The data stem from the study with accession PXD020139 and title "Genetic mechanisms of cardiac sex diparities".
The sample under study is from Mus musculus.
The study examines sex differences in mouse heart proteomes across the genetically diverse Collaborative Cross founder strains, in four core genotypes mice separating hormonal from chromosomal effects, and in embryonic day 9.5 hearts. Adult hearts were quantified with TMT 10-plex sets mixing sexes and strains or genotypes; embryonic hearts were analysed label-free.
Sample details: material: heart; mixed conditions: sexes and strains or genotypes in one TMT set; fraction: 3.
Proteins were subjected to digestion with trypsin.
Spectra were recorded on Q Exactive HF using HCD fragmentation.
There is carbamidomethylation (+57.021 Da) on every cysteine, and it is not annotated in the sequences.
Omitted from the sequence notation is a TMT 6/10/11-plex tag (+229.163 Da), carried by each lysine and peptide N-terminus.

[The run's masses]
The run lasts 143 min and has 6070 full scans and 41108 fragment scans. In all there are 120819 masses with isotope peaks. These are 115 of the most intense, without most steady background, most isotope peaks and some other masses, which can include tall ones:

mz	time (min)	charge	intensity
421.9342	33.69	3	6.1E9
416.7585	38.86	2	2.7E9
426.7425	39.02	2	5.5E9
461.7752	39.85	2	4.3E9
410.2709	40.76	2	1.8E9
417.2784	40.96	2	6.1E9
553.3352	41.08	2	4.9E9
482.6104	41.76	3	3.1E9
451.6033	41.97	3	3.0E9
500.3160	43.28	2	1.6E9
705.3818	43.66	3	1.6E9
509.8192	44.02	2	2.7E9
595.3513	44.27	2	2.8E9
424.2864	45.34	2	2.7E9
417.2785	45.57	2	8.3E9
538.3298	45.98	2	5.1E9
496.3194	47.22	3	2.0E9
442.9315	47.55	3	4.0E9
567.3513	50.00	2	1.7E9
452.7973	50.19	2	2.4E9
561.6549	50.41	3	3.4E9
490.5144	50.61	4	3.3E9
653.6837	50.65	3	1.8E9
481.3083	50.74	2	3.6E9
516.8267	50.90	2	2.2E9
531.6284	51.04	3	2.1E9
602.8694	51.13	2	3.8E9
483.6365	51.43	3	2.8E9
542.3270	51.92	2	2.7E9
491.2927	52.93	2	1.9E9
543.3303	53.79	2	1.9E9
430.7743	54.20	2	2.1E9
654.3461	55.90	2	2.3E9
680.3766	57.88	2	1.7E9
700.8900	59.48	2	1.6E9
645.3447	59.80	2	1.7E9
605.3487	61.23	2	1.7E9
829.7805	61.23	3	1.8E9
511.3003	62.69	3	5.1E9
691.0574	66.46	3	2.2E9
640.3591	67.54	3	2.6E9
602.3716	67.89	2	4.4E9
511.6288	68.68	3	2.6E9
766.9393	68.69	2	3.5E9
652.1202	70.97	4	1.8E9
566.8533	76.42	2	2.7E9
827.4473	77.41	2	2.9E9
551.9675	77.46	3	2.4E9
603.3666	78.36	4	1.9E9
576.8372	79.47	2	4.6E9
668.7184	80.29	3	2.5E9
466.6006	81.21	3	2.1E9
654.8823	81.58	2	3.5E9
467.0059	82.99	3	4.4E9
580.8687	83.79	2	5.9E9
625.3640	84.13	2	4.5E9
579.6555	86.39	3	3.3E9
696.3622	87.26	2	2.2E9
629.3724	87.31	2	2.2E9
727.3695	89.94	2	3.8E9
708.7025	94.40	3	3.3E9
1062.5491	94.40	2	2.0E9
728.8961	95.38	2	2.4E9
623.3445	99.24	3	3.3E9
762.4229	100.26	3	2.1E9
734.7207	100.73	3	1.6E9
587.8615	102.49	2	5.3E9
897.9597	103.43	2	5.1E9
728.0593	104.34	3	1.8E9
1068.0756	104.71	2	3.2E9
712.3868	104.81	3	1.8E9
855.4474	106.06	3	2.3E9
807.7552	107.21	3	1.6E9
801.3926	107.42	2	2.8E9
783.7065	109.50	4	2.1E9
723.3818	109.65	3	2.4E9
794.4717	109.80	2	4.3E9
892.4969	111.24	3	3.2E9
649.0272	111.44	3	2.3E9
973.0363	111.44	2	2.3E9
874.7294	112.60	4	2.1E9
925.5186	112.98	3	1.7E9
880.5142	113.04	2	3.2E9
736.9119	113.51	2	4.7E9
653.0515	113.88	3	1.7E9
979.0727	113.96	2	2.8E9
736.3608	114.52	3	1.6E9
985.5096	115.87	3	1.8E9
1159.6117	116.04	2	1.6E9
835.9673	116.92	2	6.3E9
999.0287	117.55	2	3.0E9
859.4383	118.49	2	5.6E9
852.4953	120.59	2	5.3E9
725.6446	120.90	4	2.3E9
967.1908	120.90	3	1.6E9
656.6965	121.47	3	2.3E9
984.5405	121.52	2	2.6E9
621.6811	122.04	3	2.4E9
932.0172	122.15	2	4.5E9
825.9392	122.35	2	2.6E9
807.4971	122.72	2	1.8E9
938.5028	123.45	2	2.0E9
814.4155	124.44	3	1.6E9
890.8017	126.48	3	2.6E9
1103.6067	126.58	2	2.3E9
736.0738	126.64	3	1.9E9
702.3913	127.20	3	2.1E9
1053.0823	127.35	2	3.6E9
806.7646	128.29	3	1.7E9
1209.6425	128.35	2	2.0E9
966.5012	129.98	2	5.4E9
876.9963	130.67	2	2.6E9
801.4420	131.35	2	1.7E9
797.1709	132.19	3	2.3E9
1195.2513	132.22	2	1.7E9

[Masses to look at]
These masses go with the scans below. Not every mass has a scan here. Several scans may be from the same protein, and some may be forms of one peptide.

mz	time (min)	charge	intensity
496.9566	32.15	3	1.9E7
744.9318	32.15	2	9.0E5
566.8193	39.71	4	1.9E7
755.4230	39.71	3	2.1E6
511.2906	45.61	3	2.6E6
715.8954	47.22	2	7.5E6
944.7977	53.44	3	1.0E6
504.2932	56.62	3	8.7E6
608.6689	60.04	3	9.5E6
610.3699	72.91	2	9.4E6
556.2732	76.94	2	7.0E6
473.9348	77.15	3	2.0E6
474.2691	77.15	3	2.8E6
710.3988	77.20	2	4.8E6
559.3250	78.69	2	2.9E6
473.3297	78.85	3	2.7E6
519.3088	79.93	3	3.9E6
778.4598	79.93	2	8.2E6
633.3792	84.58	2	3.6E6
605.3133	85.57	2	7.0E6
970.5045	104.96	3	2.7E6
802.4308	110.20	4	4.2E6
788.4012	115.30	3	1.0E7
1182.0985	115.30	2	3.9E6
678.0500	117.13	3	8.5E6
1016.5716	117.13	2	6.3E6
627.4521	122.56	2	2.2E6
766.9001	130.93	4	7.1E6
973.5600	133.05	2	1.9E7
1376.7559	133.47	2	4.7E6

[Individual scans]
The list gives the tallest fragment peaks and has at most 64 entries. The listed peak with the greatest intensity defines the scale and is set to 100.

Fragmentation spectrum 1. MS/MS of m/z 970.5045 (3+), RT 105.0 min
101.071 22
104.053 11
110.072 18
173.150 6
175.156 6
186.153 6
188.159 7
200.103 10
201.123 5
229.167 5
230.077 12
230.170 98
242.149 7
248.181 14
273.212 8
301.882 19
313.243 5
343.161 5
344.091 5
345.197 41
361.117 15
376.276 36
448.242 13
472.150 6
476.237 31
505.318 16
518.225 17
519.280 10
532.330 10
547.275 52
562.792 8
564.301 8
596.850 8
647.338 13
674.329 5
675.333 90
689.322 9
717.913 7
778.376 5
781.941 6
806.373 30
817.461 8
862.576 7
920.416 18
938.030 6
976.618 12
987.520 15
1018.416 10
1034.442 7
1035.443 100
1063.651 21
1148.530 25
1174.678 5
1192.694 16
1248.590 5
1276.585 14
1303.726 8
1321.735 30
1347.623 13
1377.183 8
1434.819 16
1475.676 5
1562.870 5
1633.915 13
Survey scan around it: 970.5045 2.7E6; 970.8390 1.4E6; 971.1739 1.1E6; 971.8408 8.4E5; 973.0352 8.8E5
Ion assignments:
y1+ 376.276
y2+ 505.318
y3+ 862.576
y4+ 976.618
y5+ 1063.651
y5++ 532.330
y6+ 1192.694
y6++ 596.850
y7+ 1321.735
y8+ 1434.819
y8++ 717.913
y9+ 1562.870
y9++ 781.941
y10+ 1633.915
y10++ 817.461
y12++ 938.030
b1+ 345.197
b2+ 476.237
b3+ 547.275
b4+ 675.333
b5+ 806.373
b6+ 920.416
b7+ 1035.443
b8+ 1148.530
b9+ 1276.585
b10+ 1347.623
b11+ 1475.676
y6-H2O+ 1174.678
y7-H2O+ 1303.726
b7-NH3+ 1018.416
a2+ 448.242
a3+ 519.280
a4+ 647.338
a5+ 778.376
a9+ 1248.590
internal AQ 200.103
internal ND 230.077
internal LQ 242.149
internal NDL 343.161
internal MND 361.117
Imm-Q 101.071
Imm-M 104.053
cleaved tag 230.170
Best hit: DMAQMNDLQAQIEESNKEK
Chance of being right: 99%
Protein: Unconventional myosin-XVIIIa (Myo18a, A0A4Y5WWJ7)

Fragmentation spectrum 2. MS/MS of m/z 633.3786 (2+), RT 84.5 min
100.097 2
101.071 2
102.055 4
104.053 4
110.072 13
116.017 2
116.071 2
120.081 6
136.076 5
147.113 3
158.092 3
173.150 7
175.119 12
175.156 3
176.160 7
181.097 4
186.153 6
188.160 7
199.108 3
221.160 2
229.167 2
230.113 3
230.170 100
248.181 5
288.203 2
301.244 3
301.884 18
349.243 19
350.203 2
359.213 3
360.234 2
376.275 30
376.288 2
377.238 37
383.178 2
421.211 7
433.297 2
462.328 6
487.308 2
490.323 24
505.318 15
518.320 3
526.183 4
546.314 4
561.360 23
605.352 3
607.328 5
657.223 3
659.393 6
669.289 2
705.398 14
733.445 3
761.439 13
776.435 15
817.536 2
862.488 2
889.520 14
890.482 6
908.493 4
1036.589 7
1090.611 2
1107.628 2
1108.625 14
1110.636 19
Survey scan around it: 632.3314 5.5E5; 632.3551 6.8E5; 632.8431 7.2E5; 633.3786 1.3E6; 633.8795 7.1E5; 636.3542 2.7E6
Ion assignments:
y1+ 376.275
y2+ 505.318
y4+ 705.398
y5+ 776.435
y6+ 889.520
b1+ 377.238
b2+ 490.323
b3+ 561.360
b5+ 761.439
b6+ 890.482
y2-H2O+ 487.308
a1+ 349.243
a2+ 462.328
a5+ 733.445
a6+ 862.488
Imm-E 102.055
Imm-F 120.081
cleaved tag 230.170
Best hit: FLAAEEK
Chance of being right: 95%
Protein: ADP-ribosylhydrolase like 1 (Adprhl1, A0A0N4SVK8)

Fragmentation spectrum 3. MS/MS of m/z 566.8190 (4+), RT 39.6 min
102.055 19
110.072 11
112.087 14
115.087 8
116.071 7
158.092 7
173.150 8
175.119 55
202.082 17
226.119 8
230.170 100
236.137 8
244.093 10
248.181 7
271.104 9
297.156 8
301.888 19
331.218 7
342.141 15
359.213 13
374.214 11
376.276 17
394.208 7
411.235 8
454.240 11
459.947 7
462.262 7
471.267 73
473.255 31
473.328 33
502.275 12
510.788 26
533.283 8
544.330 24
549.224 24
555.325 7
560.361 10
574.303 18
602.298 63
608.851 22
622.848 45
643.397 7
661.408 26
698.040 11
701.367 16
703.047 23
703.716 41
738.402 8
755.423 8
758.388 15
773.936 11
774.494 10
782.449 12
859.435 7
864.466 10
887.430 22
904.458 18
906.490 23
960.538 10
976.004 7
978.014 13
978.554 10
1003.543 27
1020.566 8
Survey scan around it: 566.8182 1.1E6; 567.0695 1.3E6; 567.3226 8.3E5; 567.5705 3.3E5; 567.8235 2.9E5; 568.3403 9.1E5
Ion assignments:
y1+ 175.119
y4+ 374.214
y5+ 471.267
y5++ 236.137
y7+ 755.423
y9++ 462.262
y10+ 1020.566
y10++ 510.788
y11+++ 459.947
y13++ 782.449
b1+ 359.213
b2+ 473.255
b3+ 602.298
b4+ 701.367
b5+ 758.388
b6+ 887.430
b7++ 622.848
y1-NH3+ 158.092
y5-NH3+ 454.240
y7-NH3+ 738.402
y9-NH3+ 906.490
y10-NH3+ 1003.543
y10-NH3++ 502.275
y13-NH3++ 773.936
a1+ 331.218
a3+ 574.303
a6+ 859.435
internal PGA 226.119
internal NE 244.093
internal PAQ 297.156
internal PPAQ 394.208
internal GEK 544.330
internal VGEK 643.397
Imm-E 102.055
Imm-R-NH3 112.087
cleaved tag 230.170
Best hit: ENEVGEKPPAQRPGAAR
Chance of being right: 99%
Protein: ADP-ribosylhydrolase like 1 (Adprhl1, A0A0N4SVK8)

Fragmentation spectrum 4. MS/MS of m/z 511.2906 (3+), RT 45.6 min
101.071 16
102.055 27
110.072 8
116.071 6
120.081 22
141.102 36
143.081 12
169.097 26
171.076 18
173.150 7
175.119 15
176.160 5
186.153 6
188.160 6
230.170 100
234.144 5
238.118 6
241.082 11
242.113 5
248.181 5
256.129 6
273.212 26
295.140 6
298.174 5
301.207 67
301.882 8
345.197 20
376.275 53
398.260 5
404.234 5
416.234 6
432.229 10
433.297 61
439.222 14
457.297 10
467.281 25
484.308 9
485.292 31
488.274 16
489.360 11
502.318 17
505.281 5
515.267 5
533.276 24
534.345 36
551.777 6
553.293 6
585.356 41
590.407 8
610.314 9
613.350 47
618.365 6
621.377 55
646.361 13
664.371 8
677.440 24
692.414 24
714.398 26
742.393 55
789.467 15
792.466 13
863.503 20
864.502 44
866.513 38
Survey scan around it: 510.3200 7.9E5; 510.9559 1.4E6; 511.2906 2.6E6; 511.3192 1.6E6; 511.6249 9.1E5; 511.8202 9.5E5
Ion assignments:
y1+ 376.275
y2+ 433.297
y3+ 534.345
y4+ 621.377
y5+ 692.414
y6+ 789.467
b1+ 301.207
b2+ 398.260
b3+ 485.292
b4+ 613.350
b5+ 742.393
b3-H2O+ 467.281
a1+ 273.212
a3+ 457.297
a4+ 585.356
a5+ 714.398
precursor-NH3+++ 505.281
internal PA-CO 141.102
internal PA 169.097
internal PAS-H2O 238.118
internal PAS 256.129
Imm-Q 101.071
Imm-E 102.055
cleaved tag 230.170
Best hit: APSQEPASTGK via the M+1 peak
Chance of being right: 99%
Protein: Unconventional myosin-XVIIIa (Myo18a, A0A4Y5WWJ7)

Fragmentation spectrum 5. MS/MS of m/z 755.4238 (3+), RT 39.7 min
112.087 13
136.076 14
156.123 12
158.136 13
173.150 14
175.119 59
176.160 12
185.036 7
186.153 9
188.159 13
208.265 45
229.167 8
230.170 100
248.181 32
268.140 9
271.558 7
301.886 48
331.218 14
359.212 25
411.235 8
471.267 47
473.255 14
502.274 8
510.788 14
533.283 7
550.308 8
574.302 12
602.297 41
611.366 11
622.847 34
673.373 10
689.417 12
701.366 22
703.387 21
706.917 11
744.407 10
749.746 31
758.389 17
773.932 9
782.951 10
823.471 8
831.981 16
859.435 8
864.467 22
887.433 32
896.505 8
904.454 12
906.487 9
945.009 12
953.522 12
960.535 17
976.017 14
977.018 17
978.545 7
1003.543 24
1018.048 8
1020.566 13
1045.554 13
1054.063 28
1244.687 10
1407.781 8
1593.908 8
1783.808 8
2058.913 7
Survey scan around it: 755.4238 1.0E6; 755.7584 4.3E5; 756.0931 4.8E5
Same neutral mass as scan 3, in a different charge state and at about the same time. The peaks in common include that scan's b4+, b5+, b6+, b7++, y1+, y5+, y10+ and y10++.
Ion assignments:
y1+ 175.119
y5+ 471.267
y10+ 1020.566
y10++ 510.788
y11++ 689.417
y14++ 831.981
y15++ 896.505
y16++ 953.522
b1+ 359.212
b2+ 473.255
b3+ 602.297
b4+ 701.366
b5+ 758.389
b6+ 887.433
b7+ 1244.687
b7++ 622.847
y9-NH3+ 906.487
y10-NH3+ 1003.543
y10-NH3++ 502.274
y13-NH3++ 773.932
y14-NH3++ 823.471
y16-NH3++ 945.009
a1+ 331.218
a3+ 574.302
a4+ 673.373
a6+ 859.435
precursor-NH3+++ 749.746
internal PPAQR 550.308
Imm-R-NH3 112.087
cleaved tag 230.170
Best hit: ENEVGEKPPAQRPGAAR
Chance of being right: 99%
Protein: ADP-ribosylhydrolase like 1 (Adprhl1, A0A0N4SVK8)

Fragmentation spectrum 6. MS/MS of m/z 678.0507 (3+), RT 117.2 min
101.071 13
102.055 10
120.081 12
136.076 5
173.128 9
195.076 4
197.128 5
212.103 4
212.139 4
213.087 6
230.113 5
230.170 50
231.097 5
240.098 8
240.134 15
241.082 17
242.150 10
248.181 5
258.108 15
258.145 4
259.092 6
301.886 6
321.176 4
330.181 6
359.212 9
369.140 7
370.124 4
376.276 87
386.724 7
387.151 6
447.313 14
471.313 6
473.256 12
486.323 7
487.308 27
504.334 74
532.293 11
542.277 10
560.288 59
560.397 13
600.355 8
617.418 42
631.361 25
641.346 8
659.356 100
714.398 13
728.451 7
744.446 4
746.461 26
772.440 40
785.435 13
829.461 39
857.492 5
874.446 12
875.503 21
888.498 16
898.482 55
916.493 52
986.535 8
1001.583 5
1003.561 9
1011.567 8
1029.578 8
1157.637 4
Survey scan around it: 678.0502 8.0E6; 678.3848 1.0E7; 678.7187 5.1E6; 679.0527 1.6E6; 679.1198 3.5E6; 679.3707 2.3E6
Ion assignments:
y1+ 376.276
y2+ 504.334
y3+ 617.418
y4+ 746.461
y5+ 875.503
y6+ 1003.561
b1+ 359.212
b2+ 473.256
b3+ 560.288
b4+ 659.356
b5+ 772.440
b6+ 829.461
b7+ 916.493
b8+ 1029.578
b9+ 1157.637
y2-H2O+ 486.323
y2-NH3+ 487.308
y4-H2O+ 728.451
y5-H2O+ 857.492
y6-NH3+ 986.535
b3-H2O+ 542.277
b4-H2O+ 641.346
b7-H2O+ 898.482
b8-H2O+ 1011.567
a3+ 532.293
a4+ 631.361
a5+ 744.446
a7+ 888.498
a8+ 1001.583
internal QE-CO 230.113
internal EE-CO 231.097
internal QE-H2O 240.098
internal LGS-H2O 240.134
internal EE-H2O 241.082
internal IQ 242.150
internal QE 258.108
internal LGS 258.145
internal EE 259.092
internal QEE-H2O 369.140
internal QEE 387.151
Imm-Q 101.071
Imm-E 102.055
cleaved tag 230.170
Best hit: ENSVLGSIQEELQK
Chance of being right: 99%
Protein: ADP-ribosylhydrolase like 1 (Adprhl1, A0A0N4SVK8)

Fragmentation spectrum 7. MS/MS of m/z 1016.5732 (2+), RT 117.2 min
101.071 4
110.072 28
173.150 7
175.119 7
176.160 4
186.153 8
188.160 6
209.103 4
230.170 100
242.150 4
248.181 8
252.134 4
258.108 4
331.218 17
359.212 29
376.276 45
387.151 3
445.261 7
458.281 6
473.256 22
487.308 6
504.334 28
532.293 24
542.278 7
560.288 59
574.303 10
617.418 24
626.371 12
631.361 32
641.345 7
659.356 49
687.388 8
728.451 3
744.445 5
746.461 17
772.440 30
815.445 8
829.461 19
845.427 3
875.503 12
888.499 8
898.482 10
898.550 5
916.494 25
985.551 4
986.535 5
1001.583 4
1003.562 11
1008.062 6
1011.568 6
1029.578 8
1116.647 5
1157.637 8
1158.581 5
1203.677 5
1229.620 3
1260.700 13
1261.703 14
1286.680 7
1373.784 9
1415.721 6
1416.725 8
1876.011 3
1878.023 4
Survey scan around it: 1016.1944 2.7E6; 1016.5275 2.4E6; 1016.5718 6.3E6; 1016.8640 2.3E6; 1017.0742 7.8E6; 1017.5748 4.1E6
Same neutral mass as scan 6, at another charge and at about the same time. The peaks in common include scan 6's b8+, b9+, y1+, y2+, y3+, y4+, y5+ and y6+.
Ion assignments:
y1+ 376.276
y2+ 504.334
y3+ 617.418
y4+ 746.461
y5+ 875.503
y6+ 1003.562
y7+ 1116.647
y8+ 1203.677
y9+ 1260.700
y10+ 1373.784
b1+ 359.212
b2+ 473.256
b3+ 560.288
b4+ 659.356
b5+ 772.440
b6+ 829.461
b7+ 916.494
b8+ 1029.578
b9+ 1157.637
b10+ 1286.680
b11+ 1415.721
y2-NH3+ 487.308
y4-H2O+ 728.451
y6-H2O+ 985.551
y6-NH3+ 986.535
b3-H2O+ 542.278
b4-H2O+ 641.345
b7-H2O+ 898.482
b8-H2O+ 1011.568
a1+ 331.218
a2+ 445.261
a3+ 532.293
a4+ 631.361
a5+ 744.445
a7+ 888.499
a8+ 1001.583
precursor-NH3++ 1008.062
internal IQ 242.150
internal QE 258.108
internal QEE 387.151
Imm-Q 101.071
cleaved tag 230.170
y9+ isotope 1261.703
b11+ isotope 1416.725
Best hit: ENSVLGSIQEELQK
Chance of being right: 99%
Protein: ADP-ribosylhydrolase like 1 (Adprhl1, A0A0N4SVK8)

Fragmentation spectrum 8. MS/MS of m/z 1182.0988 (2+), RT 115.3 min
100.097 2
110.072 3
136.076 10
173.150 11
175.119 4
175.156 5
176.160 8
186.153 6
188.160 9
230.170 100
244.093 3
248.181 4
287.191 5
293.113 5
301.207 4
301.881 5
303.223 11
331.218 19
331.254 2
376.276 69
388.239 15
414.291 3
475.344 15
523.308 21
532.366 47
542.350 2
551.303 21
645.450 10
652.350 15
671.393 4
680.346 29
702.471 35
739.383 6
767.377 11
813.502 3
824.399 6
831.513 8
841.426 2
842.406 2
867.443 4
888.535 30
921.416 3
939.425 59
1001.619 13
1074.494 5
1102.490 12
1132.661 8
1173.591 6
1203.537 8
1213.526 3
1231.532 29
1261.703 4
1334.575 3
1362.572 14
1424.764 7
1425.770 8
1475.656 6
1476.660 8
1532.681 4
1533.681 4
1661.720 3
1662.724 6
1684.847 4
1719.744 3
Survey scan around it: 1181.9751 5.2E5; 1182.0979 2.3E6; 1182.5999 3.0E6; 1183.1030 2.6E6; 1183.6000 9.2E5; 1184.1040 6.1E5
Ion assignments:
y1+ 376.276
y2+ 475.344
y3+ 532.366
y4+ 645.450
y5+ 702.471
y6+ 831.513
y7+ 888.535
y8+ 1001.619
y9+ 1132.661
y10+ 1261.703
y11+ 1424.764
b1+ 331.218
b2+ 388.239
b3+ 551.303
b4+ 680.346
b5+ 767.377
b6+ 824.399
b7+ 939.425
b8+ 1102.490
b9+ 1231.532
b10+ 1362.572
b11+ 1475.656
b12+ 1532.681
b13+ 1661.720
y6-H2O+ 813.502
b7-H2O+ 921.416
b9-H2O+ 1213.526
a1+ 303.223
a3+ 523.308
a4+ 652.350
a5+ 739.383
a8+ 1074.494
a9+ 1203.537
a10+ 1334.575
precursor-NH3++ 1173.591
internal GEG 244.093
internal YE 293.113
Imm-Y 136.076
cleaved tag 230.170
y11+ isotope 1425.770
b11+ isotope 1476.660
b12+ isotope 1533.681
b13+ isotope 1662.724
Best hit: TGYESGDYEMLGEGLGVK
Chance of being right: 99%
Protein: Dynactin subunit 2 (Dctn2, Q99KJ8)

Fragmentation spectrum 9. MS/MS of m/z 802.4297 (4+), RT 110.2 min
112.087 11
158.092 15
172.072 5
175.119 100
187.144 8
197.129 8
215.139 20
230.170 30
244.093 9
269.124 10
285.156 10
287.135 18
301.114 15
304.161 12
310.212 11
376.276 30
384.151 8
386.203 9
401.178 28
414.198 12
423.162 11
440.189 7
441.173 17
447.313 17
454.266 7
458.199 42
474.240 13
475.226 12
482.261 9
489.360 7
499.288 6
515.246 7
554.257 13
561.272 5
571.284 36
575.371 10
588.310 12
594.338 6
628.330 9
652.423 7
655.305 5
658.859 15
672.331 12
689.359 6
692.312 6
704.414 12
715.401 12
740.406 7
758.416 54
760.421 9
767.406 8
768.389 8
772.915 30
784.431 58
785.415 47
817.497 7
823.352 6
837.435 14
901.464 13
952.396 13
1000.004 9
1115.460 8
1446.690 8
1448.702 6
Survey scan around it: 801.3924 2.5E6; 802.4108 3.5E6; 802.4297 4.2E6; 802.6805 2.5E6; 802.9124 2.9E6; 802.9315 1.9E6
Ion assignments:
y1+ 376.276
y2+ 447.313
y3+ 575.371
y4+ 704.414
y5+ 817.497
b6++ 594.338
b7++ 658.859
b8++ 715.401
b9++ 772.915
b10++ 837.435
b11++ 901.464
b14-H2O++ 1000.004
internal GSIQ 386.203
cleaved tag 230.170
Best hit: VKDQEEELDEQAGSIQMLEQAK via the M+1 peak
Chance of being right: 99%
Protein: Unconventional myosin-XVIIIa (Myo18a, A0A4Y5WWJ7)

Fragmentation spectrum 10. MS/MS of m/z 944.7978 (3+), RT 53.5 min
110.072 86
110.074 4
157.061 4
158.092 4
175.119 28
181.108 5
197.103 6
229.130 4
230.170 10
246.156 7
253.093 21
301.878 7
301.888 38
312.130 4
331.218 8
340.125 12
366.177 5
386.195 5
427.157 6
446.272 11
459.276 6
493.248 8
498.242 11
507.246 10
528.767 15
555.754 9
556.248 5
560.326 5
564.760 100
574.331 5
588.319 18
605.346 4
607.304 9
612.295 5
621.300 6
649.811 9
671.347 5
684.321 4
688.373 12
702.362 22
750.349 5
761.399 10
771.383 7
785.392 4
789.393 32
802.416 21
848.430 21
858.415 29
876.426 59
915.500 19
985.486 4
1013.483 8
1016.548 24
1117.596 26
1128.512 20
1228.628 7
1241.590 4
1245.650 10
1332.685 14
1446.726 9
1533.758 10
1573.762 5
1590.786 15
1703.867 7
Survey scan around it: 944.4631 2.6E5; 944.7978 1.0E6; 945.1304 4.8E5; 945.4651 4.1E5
Ion assignments:
y1+ 175.119
y2+ 246.156
y4+ 446.272
y5+ 574.331
y6+ 688.373
y7+ 802.416
y8+ 915.500
y9+ 1016.548
y10+ 1117.596
y11+ 1245.650
y12+ 1332.685
y13+ 1446.726
y14+ 1533.758
y15+ 1590.786
y16+ 1703.867
b1+ 331.218
b2+ 459.276
b3+ 588.319
b4+ 702.362
b5+ 789.393
b6+ 876.426
b7+ 1013.483
b7++ 507.246
b8+ 1128.512
b8++ 564.760
b9+ 1241.590
b9++ 621.300
b10++ 649.811
b12++ 750.349
y1-NH3+ 158.092
y2-NH3+ 229.130
y6-NH3+ 671.347
y7-NH3+ 785.392
y11-NH3+ 1228.628
y15-NH3+ 1573.762
b5-H2O+ 771.383
b6-H2O+ 858.415
b7-H2O++ 498.242
b8-H2O++ 555.754
b8-NH3++ 556.248
b9-H2O++ 612.295
b11-H2O++ 684.321
a3+ 560.326
a5+ 761.399
a6+ 848.430
a7+ 985.486
internal HD 253.093
internal SSH 312.130
internal SHD 340.125
internal HDL 366.177
internal SSHD 427.157
Imm-H 110.072
cleaved tag 230.170
Best hit: TQENSSHDLGSNSQTTLNNQSIAR via the M+1 peak
Chance of being right: 99%
Protein: ADP-ribosylhydrolase like 1 (Adprhl1, A0A0N4SVK8)

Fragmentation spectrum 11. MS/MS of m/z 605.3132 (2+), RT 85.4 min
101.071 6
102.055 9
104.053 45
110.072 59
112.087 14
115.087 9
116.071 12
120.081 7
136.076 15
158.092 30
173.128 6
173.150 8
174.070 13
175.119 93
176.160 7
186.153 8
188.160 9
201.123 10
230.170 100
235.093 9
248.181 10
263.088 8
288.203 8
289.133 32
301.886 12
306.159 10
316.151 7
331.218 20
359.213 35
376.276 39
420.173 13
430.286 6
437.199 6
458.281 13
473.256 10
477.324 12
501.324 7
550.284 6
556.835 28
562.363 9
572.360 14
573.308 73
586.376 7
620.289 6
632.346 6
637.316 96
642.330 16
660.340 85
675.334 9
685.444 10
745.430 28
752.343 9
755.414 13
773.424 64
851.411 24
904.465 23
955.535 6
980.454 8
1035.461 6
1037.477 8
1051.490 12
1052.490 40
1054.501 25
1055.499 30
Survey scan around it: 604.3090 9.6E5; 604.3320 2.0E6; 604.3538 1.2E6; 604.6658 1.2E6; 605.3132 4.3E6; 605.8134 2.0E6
Ion assignments:
y1+ 175.119
y2+ 306.159
y3+ 437.199
y4+ 550.284
y5+ 637.316
y6+ 752.343
y7+ 851.411
b1+ 359.213
b2+ 458.281
b3+ 573.308
b4+ 660.340
b5+ 773.424
b6+ 904.465
y1-NH3+ 158.092
y2-NH3+ 289.133
y3-NH3+ 420.173
y5-NH3+ 620.289
b4-H2O+ 642.330
b5-H2O+ 755.414
a1+ 331.218
a2+ 430.286
a4+ 632.346
a5+ 745.430
internal SL-CO 173.128
internal SL 201.123
internal MM-CO 235.093
internal MM 263.088
internal DSL 316.151
Imm-E 102.055
Imm-M 104.053
Imm-R-NH3 112.087
cleaved tag 230.170
Best hit: EVDSLMMR
Chance of being right: 99%
Protein: Unconventional myosin-XVIIIa (Myo18a, A0A4Y5WWJ7)

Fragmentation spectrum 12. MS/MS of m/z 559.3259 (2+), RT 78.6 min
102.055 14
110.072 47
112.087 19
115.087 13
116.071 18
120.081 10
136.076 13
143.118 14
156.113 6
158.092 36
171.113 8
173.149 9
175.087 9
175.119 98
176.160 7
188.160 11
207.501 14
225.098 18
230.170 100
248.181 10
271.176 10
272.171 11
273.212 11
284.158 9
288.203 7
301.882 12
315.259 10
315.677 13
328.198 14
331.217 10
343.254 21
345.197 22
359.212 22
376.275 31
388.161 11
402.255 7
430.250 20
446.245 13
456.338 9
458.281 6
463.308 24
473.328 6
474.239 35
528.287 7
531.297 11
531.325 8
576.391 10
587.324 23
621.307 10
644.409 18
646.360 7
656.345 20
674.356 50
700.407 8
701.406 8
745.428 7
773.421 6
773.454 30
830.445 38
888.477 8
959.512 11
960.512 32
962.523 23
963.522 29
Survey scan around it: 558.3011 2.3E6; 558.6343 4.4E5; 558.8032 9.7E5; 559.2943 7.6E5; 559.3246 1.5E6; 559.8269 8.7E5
Ion assignments:
y1+ 175.119
y2+ 288.203
y5+ 531.325
y6+ 644.409
y7+ 773.454
b1+ 345.197
b2+ 474.239
b3+ 587.324
b4+ 674.356
b5+ 773.421
b6+ 830.445
y1-NH3+ 158.092
y2-NH3+ 271.176
y3-NH3+ 328.198
b4-H2O+ 656.345
a2+ 446.245
a4+ 646.360
a5+ 745.428
Imm-E 102.055
Imm-R-NH3 112.087
cleaved tag 230.170
Best hit: DELSVGLR
Chance of being right: 99%
Protein: Unconventional myosin-XVIIIa (Myo18a, A0A4Y5WWJ7)

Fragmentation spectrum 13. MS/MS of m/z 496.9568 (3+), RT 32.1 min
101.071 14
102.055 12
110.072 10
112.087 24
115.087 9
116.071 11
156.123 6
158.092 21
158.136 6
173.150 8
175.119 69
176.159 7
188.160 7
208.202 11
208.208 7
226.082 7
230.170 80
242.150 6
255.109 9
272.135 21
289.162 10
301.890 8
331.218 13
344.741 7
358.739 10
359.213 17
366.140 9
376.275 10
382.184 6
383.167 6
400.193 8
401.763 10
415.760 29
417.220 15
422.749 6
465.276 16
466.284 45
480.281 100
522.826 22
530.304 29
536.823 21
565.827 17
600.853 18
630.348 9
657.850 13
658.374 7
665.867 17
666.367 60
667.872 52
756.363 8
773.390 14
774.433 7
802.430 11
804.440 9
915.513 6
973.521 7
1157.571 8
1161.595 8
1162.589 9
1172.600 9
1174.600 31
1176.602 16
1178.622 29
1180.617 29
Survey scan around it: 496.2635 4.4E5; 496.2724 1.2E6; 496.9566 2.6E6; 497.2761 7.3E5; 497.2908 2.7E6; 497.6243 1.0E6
Ion assignments:
y1+ 175.119
y2+ 289.162
y3+ 417.220
y4+ 530.304
y6+ 773.390
y7++ 565.827
b1+ 359.213
b2++ 358.739
b3++ 415.760
b4++ 480.281
b5++ 536.823
b6++ 600.853
y1-NH3+ 158.092
y2-NH3+ 272.135
y3-NH3+ 400.193
y6-NH3+ 756.363
a1+ 331.218
Imm-Q 101.071
Imm-E 102.055
Imm-R-NH3 112.087
cleaved tag 230.170
Best hit: EKNEIQNR
Chance of being right: 99%
Protein: Unconventional myosin-XVIIIa (Myo18a, A0A4Y5WWJ7)

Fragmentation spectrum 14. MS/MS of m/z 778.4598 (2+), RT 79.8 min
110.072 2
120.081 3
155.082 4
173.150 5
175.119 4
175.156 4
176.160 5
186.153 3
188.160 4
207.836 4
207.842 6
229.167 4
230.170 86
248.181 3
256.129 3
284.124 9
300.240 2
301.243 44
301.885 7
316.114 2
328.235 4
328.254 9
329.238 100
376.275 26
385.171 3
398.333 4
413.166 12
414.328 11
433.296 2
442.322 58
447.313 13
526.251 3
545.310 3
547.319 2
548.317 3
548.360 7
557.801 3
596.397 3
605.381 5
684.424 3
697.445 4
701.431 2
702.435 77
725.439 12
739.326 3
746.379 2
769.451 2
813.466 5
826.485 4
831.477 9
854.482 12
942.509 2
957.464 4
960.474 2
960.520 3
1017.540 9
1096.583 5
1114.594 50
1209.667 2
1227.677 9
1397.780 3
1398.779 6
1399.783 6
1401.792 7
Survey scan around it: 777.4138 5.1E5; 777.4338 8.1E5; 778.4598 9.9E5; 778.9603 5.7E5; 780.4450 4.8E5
Ion assignments:
y1+ 376.275
y2+ 447.313
y3+ 548.360
y4+ 605.381
y5+ 702.435
y6+ 831.477
y7+ 960.520
y8+ 1017.540
y9+ 1114.594
y9++ 557.801
y10+ 1227.677
b1+ 329.238
b2+ 442.322
b4+ 596.397
b5+ 725.439
b6+ 854.482
y5-H2O+ 684.424
y6-H2O+ 813.466
y7-H2O+ 942.509
y9-H2O+ 1096.583
y10-H2O+ 1209.667
a1+ 301.243
a2+ 414.328
a5+ 697.445
a6+ 826.485
precursor-H2O++ 769.451
internal PG 155.082
internal PGT 256.129
internal PGE 284.124
internal GEE 316.114
internal EPGT 385.171
internal PGEE 413.166
cleaved tag 230.170
Best hit: VLPGEEPGTAK
Chance of being right: 99%
Protein: Unconventional myosin-XVIIIa (Myo18a, A0A4Y5WWJ7)

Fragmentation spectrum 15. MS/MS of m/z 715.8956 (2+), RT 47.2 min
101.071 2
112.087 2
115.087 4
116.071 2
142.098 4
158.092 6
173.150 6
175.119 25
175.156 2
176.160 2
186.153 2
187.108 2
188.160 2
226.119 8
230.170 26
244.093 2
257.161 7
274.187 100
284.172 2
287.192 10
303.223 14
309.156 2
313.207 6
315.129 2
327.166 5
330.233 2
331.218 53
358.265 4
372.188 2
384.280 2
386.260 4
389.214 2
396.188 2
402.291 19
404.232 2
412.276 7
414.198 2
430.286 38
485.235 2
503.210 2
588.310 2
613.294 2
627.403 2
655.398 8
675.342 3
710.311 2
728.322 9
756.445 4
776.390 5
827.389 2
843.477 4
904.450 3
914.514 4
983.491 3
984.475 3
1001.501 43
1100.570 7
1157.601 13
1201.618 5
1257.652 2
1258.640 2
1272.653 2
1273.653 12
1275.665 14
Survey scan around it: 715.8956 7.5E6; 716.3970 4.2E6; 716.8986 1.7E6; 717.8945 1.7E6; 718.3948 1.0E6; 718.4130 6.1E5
Ion assignments:
y1+ 175.119
y2+ 274.187
y3+ 389.214
y5+ 588.310
y6+ 675.342
y7+ 776.390
y8+ 904.450
y9+ 1001.501
y10+ 1100.570
b1+ 331.218
b2+ 430.286
b4+ 655.398
b5+ 756.445
b6+ 843.477
b7+ 914.514
b9+ 1157.601
y1-NH3+ 158.092
y2-NH3+ 257.161
y3-NH3+ 372.188
y9-H2O+ 983.491
y9-NH3+ 984.475
b2-H2O+ 412.276
a1+ 303.223
a2+ 402.291
a4+ 627.403
internal PQ 226.119
internal QD 244.093
internal PQT-H2O 309.156
internal AQD 315.129
internal PQT 327.166
internal PQTS 414.198
internal PQTSA 485.235
internal PQTSAQ 613.294
Imm-Q 101.071
Imm-R-NH3 112.087
cleaved tag 230.170
Best hit: TVPQTSAQDVR
Chance of being right: 99%
Protein: ADP-ribosylhydrolase like 1 (Adprhl1, A0A0N4SVK8)

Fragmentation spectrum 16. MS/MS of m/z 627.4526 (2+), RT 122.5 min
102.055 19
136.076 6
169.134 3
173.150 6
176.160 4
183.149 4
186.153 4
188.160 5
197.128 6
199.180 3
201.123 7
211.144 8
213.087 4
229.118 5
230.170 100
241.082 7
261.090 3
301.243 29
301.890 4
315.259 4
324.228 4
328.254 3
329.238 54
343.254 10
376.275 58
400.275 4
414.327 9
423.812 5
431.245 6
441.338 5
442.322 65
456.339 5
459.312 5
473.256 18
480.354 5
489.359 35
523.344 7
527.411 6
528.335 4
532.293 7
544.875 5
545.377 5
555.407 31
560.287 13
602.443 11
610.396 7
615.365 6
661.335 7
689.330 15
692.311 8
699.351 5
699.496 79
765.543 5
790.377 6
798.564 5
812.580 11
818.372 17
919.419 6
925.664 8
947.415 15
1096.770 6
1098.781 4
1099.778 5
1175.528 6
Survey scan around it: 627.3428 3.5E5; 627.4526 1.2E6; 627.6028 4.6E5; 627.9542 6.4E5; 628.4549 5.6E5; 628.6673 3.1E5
Ion assignments:
y1+ 376.275
y2+ 489.359
y3+ 602.443
y4+ 699.496
y5+ 812.580
y6+ 925.664
b1+ 329.238
b2+ 442.322
b3+ 555.407
b5+ 765.543
a1+ 301.243
a2+ 414.327
a3+ 527.411
internal IP-CO 183.149
internal IP 211.144
internal IIP 324.228
cleaved tag 230.170
Best hit: VIIPLLK
Chance of being right: 30%
Other candidates: VILPILK (prob. 30%); VILPLLK (prob. 30%)
I/L variants: identical fragment masses.
Protein: Trifunctional purine biosynthetic protein adenosine-3 (Gart, Q3UJP8) (or a close relative)

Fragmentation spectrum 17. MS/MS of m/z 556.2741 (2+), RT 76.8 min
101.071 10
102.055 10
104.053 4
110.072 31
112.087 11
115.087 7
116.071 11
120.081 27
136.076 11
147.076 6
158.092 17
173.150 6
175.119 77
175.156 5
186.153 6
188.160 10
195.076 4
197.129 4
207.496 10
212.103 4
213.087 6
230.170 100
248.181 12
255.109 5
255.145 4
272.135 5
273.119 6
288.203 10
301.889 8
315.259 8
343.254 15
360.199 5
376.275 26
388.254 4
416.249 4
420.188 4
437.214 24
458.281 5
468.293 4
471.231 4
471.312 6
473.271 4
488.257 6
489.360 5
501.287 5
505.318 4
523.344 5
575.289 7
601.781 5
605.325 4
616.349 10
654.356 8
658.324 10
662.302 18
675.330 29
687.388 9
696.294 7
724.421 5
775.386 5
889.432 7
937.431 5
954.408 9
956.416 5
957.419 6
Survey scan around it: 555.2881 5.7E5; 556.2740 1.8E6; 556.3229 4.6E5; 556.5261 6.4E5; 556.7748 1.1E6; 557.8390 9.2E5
Ion assignments:
y1+ 175.119
y3+ 437.214
y6+ 696.294
b1+ 416.249
b2+ 473.271
b4+ 675.330
b6+ 937.431
y1-NH3+ 158.092
y2-H2O+ 272.135
y2-NH3+ 273.119
y3-NH3+ 420.188
a1+ 388.254
Imm-R-NH3 112.087
Imm-F 120.081
cleaved tag 230.170
Best hit: WGSDFDR
Chance of being right: 80%
Protein: Unconventional myosin-XVIIIa (Myo18a, A0A4Y5WWJ7), if the peptide is right

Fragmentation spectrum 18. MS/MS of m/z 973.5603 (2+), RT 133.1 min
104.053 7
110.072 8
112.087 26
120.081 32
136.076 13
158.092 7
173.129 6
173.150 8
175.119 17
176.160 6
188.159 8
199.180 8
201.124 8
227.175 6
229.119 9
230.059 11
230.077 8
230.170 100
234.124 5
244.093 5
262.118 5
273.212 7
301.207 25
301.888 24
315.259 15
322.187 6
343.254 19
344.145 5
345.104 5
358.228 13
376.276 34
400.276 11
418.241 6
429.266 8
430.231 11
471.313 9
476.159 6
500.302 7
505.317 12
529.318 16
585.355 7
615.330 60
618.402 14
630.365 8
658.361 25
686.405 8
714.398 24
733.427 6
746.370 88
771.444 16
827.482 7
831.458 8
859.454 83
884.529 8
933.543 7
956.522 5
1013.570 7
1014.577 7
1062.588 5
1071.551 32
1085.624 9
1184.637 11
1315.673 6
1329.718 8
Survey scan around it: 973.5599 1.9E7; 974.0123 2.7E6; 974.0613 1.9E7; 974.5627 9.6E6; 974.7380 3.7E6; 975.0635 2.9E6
Ion assignments:
y1+ 376.276
y2+ 505.317
y3+ 618.402
y4+ 733.427
y6+ 933.543
y7+ 1062.588
b1+ 301.207
b2+ 400.276
b3+ 529.318
b4+ 658.361
b5+ 771.444
b6+ 884.529
b7+ 1013.570
a1+ 273.212
a4+ 630.365
cleaved tag 230.170
b7+ isotope 1014.577
Best hit: AVEELLESLDLEK
Chance of being right: 99%
Protein: Unconventional myosin-XVIIIa (Myo18a, A0A4Y5WWJ7)

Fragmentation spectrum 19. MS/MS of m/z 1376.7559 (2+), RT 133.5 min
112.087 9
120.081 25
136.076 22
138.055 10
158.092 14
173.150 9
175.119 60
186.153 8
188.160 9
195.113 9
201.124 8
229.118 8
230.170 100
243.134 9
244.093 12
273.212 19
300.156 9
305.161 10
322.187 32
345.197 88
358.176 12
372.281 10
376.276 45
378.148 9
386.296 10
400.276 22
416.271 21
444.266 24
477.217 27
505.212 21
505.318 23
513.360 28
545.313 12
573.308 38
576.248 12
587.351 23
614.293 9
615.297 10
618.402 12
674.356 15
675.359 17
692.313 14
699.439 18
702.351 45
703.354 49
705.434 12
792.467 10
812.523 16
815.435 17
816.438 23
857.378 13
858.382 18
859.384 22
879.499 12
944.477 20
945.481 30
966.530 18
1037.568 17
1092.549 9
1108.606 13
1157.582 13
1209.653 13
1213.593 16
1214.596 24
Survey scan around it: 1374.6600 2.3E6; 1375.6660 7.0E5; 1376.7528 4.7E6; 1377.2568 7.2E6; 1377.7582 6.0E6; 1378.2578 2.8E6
Ion assignments:
y1+ 175.119
y5+ 587.351
y11+ 1157.582
b2+ 400.276
b3+ 513.360
b4+ 699.439
b5+ 812.523
y1-NH3+ 158.092
a2+ 372.281
Imm-R-NH3 112.087
cleaved tag 230.170
Best hit: GLLWLLEEEALVPGATEDALLDR
Chance of being right: 90%
Protein: Unconventional myosin-XVIIIa (Myo18a, A0A4Y5WWJ7)

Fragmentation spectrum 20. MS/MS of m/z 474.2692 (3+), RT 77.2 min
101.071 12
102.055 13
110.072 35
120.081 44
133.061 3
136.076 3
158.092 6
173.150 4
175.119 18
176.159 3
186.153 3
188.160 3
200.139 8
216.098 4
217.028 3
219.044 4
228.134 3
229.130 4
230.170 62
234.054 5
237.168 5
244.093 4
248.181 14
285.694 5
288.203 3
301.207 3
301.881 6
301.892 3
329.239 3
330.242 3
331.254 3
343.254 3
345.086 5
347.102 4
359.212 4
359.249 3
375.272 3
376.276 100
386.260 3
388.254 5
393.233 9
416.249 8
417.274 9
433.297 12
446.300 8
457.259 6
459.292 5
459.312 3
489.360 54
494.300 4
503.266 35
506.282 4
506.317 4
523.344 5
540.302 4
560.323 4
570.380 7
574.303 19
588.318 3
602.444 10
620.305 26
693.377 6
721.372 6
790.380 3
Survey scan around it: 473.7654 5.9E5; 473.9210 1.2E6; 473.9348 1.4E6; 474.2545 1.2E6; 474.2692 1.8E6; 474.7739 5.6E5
Ion assignments:
y1+ 376.276
y2++ 237.168
y3+ 570.380
y3++ 285.694
b1+ 301.207
b3+ 503.266
b4+ 574.303
b5+ 721.372
y1-NH3+ 359.249
a5+ 693.377
Imm-E 102.055
Imm-F 120.081
cleaved tag 230.170
Best hit: ASDAFEPPK via the M+1 peak
Chance of being right: 99%
Protein: ADP-ribosylhydrolase like 1 (Adprhl1, A0A0N4SVK8)

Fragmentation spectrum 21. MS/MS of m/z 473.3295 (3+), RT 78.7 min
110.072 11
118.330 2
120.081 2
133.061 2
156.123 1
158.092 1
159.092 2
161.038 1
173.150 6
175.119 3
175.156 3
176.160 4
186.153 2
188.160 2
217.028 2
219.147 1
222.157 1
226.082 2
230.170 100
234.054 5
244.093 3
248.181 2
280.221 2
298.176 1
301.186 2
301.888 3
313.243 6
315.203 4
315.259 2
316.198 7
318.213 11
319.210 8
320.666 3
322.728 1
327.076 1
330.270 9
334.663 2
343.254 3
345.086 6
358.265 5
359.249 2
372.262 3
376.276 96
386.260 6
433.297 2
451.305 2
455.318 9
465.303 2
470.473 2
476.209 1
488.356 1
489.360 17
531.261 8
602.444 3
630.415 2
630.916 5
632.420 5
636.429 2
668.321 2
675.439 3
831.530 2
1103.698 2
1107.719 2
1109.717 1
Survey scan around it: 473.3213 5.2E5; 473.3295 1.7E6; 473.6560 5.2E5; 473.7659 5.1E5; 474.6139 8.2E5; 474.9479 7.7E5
Ion assignments: no assignments
Best hit: no peptide assigned

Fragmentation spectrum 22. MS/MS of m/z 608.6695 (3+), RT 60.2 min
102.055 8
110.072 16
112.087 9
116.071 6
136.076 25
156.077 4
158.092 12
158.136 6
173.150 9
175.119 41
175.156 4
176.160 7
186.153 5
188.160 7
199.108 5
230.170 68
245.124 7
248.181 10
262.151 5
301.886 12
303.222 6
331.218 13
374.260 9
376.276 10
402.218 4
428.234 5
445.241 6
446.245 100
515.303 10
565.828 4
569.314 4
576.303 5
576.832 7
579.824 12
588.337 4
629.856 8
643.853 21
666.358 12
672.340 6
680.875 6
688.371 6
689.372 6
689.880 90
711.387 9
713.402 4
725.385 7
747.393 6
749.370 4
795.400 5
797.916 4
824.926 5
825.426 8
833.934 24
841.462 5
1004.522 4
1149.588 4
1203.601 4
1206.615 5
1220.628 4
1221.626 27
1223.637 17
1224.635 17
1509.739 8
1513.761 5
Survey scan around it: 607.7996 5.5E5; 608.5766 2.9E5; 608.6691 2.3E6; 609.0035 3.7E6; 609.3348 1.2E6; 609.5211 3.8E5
Ion assignments:
y1+ 175.119
y2+ 262.151
y5+ 666.358
y6+ 795.400
y7++ 576.832
y9++ 689.880
y10++ 747.393
b1+ 331.218
b2+ 446.245
b4+ 672.340
b5++ 515.303
b6++ 579.824
b7++ 643.853
b8++ 725.385
y1-NH3+ 158.092
y2-NH3+ 245.124
y9-H2O++ 680.875
b2-H2O+ 428.234
a1+ 303.222
internal PEKE 713.402
internal PEKEQ 841.462
internal PEKEQY 1004.522
Imm-E 102.055
Imm-R-NH3 112.087
Imm-Y 136.076
cleaved tag 230.170
Best hit: TDPEKEQYLSR
Chance of being right: 99%
Protein: ADP-ribosylhydrolase like 1 (Adprhl1, A0A0N4SVK8)

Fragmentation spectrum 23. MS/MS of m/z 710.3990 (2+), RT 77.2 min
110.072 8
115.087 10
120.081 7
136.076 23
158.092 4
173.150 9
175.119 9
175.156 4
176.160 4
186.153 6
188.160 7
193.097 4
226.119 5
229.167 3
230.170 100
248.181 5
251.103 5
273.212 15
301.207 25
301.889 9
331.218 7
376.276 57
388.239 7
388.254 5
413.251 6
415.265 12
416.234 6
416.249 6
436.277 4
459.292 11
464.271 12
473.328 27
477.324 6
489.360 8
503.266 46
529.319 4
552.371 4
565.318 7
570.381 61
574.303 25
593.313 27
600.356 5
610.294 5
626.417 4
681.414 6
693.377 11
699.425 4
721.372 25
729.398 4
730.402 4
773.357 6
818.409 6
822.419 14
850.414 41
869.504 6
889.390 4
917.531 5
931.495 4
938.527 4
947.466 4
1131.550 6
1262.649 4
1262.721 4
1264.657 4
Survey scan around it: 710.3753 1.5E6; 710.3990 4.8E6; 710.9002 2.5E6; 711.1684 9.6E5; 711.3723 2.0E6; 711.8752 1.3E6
Ion assignments:
y1+ 376.276
y2+ 473.328
y3+ 570.381
y4+ 699.425
y6+ 917.531
b1+ 301.207
b2+ 388.239
b3+ 503.266
b4+ 574.303
b5+ 721.372
b6+ 850.414
b7+ 947.466
y3-H2O+ 552.371
y4-H2O+ 681.414
a1+ 273.212
a5+ 693.377
a6+ 822.419
Imm-F 120.081
cleaved tag 230.170
Best hit: ASDAFEPPK
Chance of being right: 99%
Protein: ADP-ribosylhydrolase like 1 (Adprhl1, A0A0N4SVK8)

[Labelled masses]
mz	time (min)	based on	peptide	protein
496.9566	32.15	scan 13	EKNEIQNR	Myo18a
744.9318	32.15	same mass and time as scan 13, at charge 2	EKNEIQNR	Myo18a
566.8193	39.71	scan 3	ENEVGEKPPAQRPGAAR	Adprhl1
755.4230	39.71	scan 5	ENEVGEKPPAQRPGAAR	Adprhl1
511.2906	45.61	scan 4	APSQEPASTGK via the M+1 peak	Myo18a
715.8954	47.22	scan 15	TVPQTSAQDVR	Adprhl1
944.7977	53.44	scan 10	TQENSSHDLGSNSQTTLNNQSIAR via the M+1 peak	Adprhl1
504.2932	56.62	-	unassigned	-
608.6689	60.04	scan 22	TDPEKEQYLSR	Adprhl1
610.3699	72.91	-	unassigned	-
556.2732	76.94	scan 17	WGSDFDR (uncertain)	Myo18a, if the peptide is right
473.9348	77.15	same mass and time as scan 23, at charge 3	ASDAFEPPK	Adprhl1
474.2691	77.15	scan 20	ASDAFEPPK via the M+1 peak	Adprhl1
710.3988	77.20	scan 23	ASDAFEPPK	Adprhl1
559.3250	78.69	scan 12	DELSVGLR	Myo18a
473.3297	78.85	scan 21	unassigned	-
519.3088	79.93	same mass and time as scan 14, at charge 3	VLPGEEPGTAK	Myo18a
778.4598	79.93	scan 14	VLPGEEPGTAK	Myo18a
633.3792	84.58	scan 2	FLAAEEK	Adprhl1
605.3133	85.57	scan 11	EVDSLMMR	Myo18a
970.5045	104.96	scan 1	DMAQMNDLQAQIEESNKEK	Myo18a
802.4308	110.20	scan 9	VKDQEEELDEQAGSIQMLEQAK via the M+1 peak	Myo18a
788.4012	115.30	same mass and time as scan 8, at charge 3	TGYESGDYEMLGEGLGVK	Dctn2
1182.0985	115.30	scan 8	TGYESGDYEMLGEGLGVK	Dctn2
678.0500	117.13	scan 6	ENSVLGSIQEELQK	Adprhl1
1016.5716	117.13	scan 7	ENSVLGSIQEELQK	Adprhl1
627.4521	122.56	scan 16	VIIPLLK (I or L uncertain)	Gart (or a close relative)
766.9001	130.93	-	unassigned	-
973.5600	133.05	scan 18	AVEELLESLDLEK	Myo18a
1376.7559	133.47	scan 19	GLLWLLEEEALVPGATEDALLDR	Myo18a

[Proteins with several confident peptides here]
- Scans 1, 4, 9, 11, 12, 13, 14, 18 and 19: 9 peptides of Unconventional myosin-XVIIIa (Myo18a, A0A4Y5WWJ7). These scans cover residues 106-116, 166-173, 198-208, 845-867, 1115-1127, 1518-1539, 1707-1714, 1739-1757 and 2394-2401 of its 2409 residues. Scan 17 may belong here too.
- Scans 2, 3, 5, 6, 7, 10, 15, 20, 22 and 23: 7 peptides of ADP-ribosylhydrolase like 1 (Adprhl1, A0A0N4SVK8). These scans cover residues 25-38, 511-517, 521-537, 1011-1034, 1091-1101, 1377-1387 and 1689-1697 of its 1697 residues.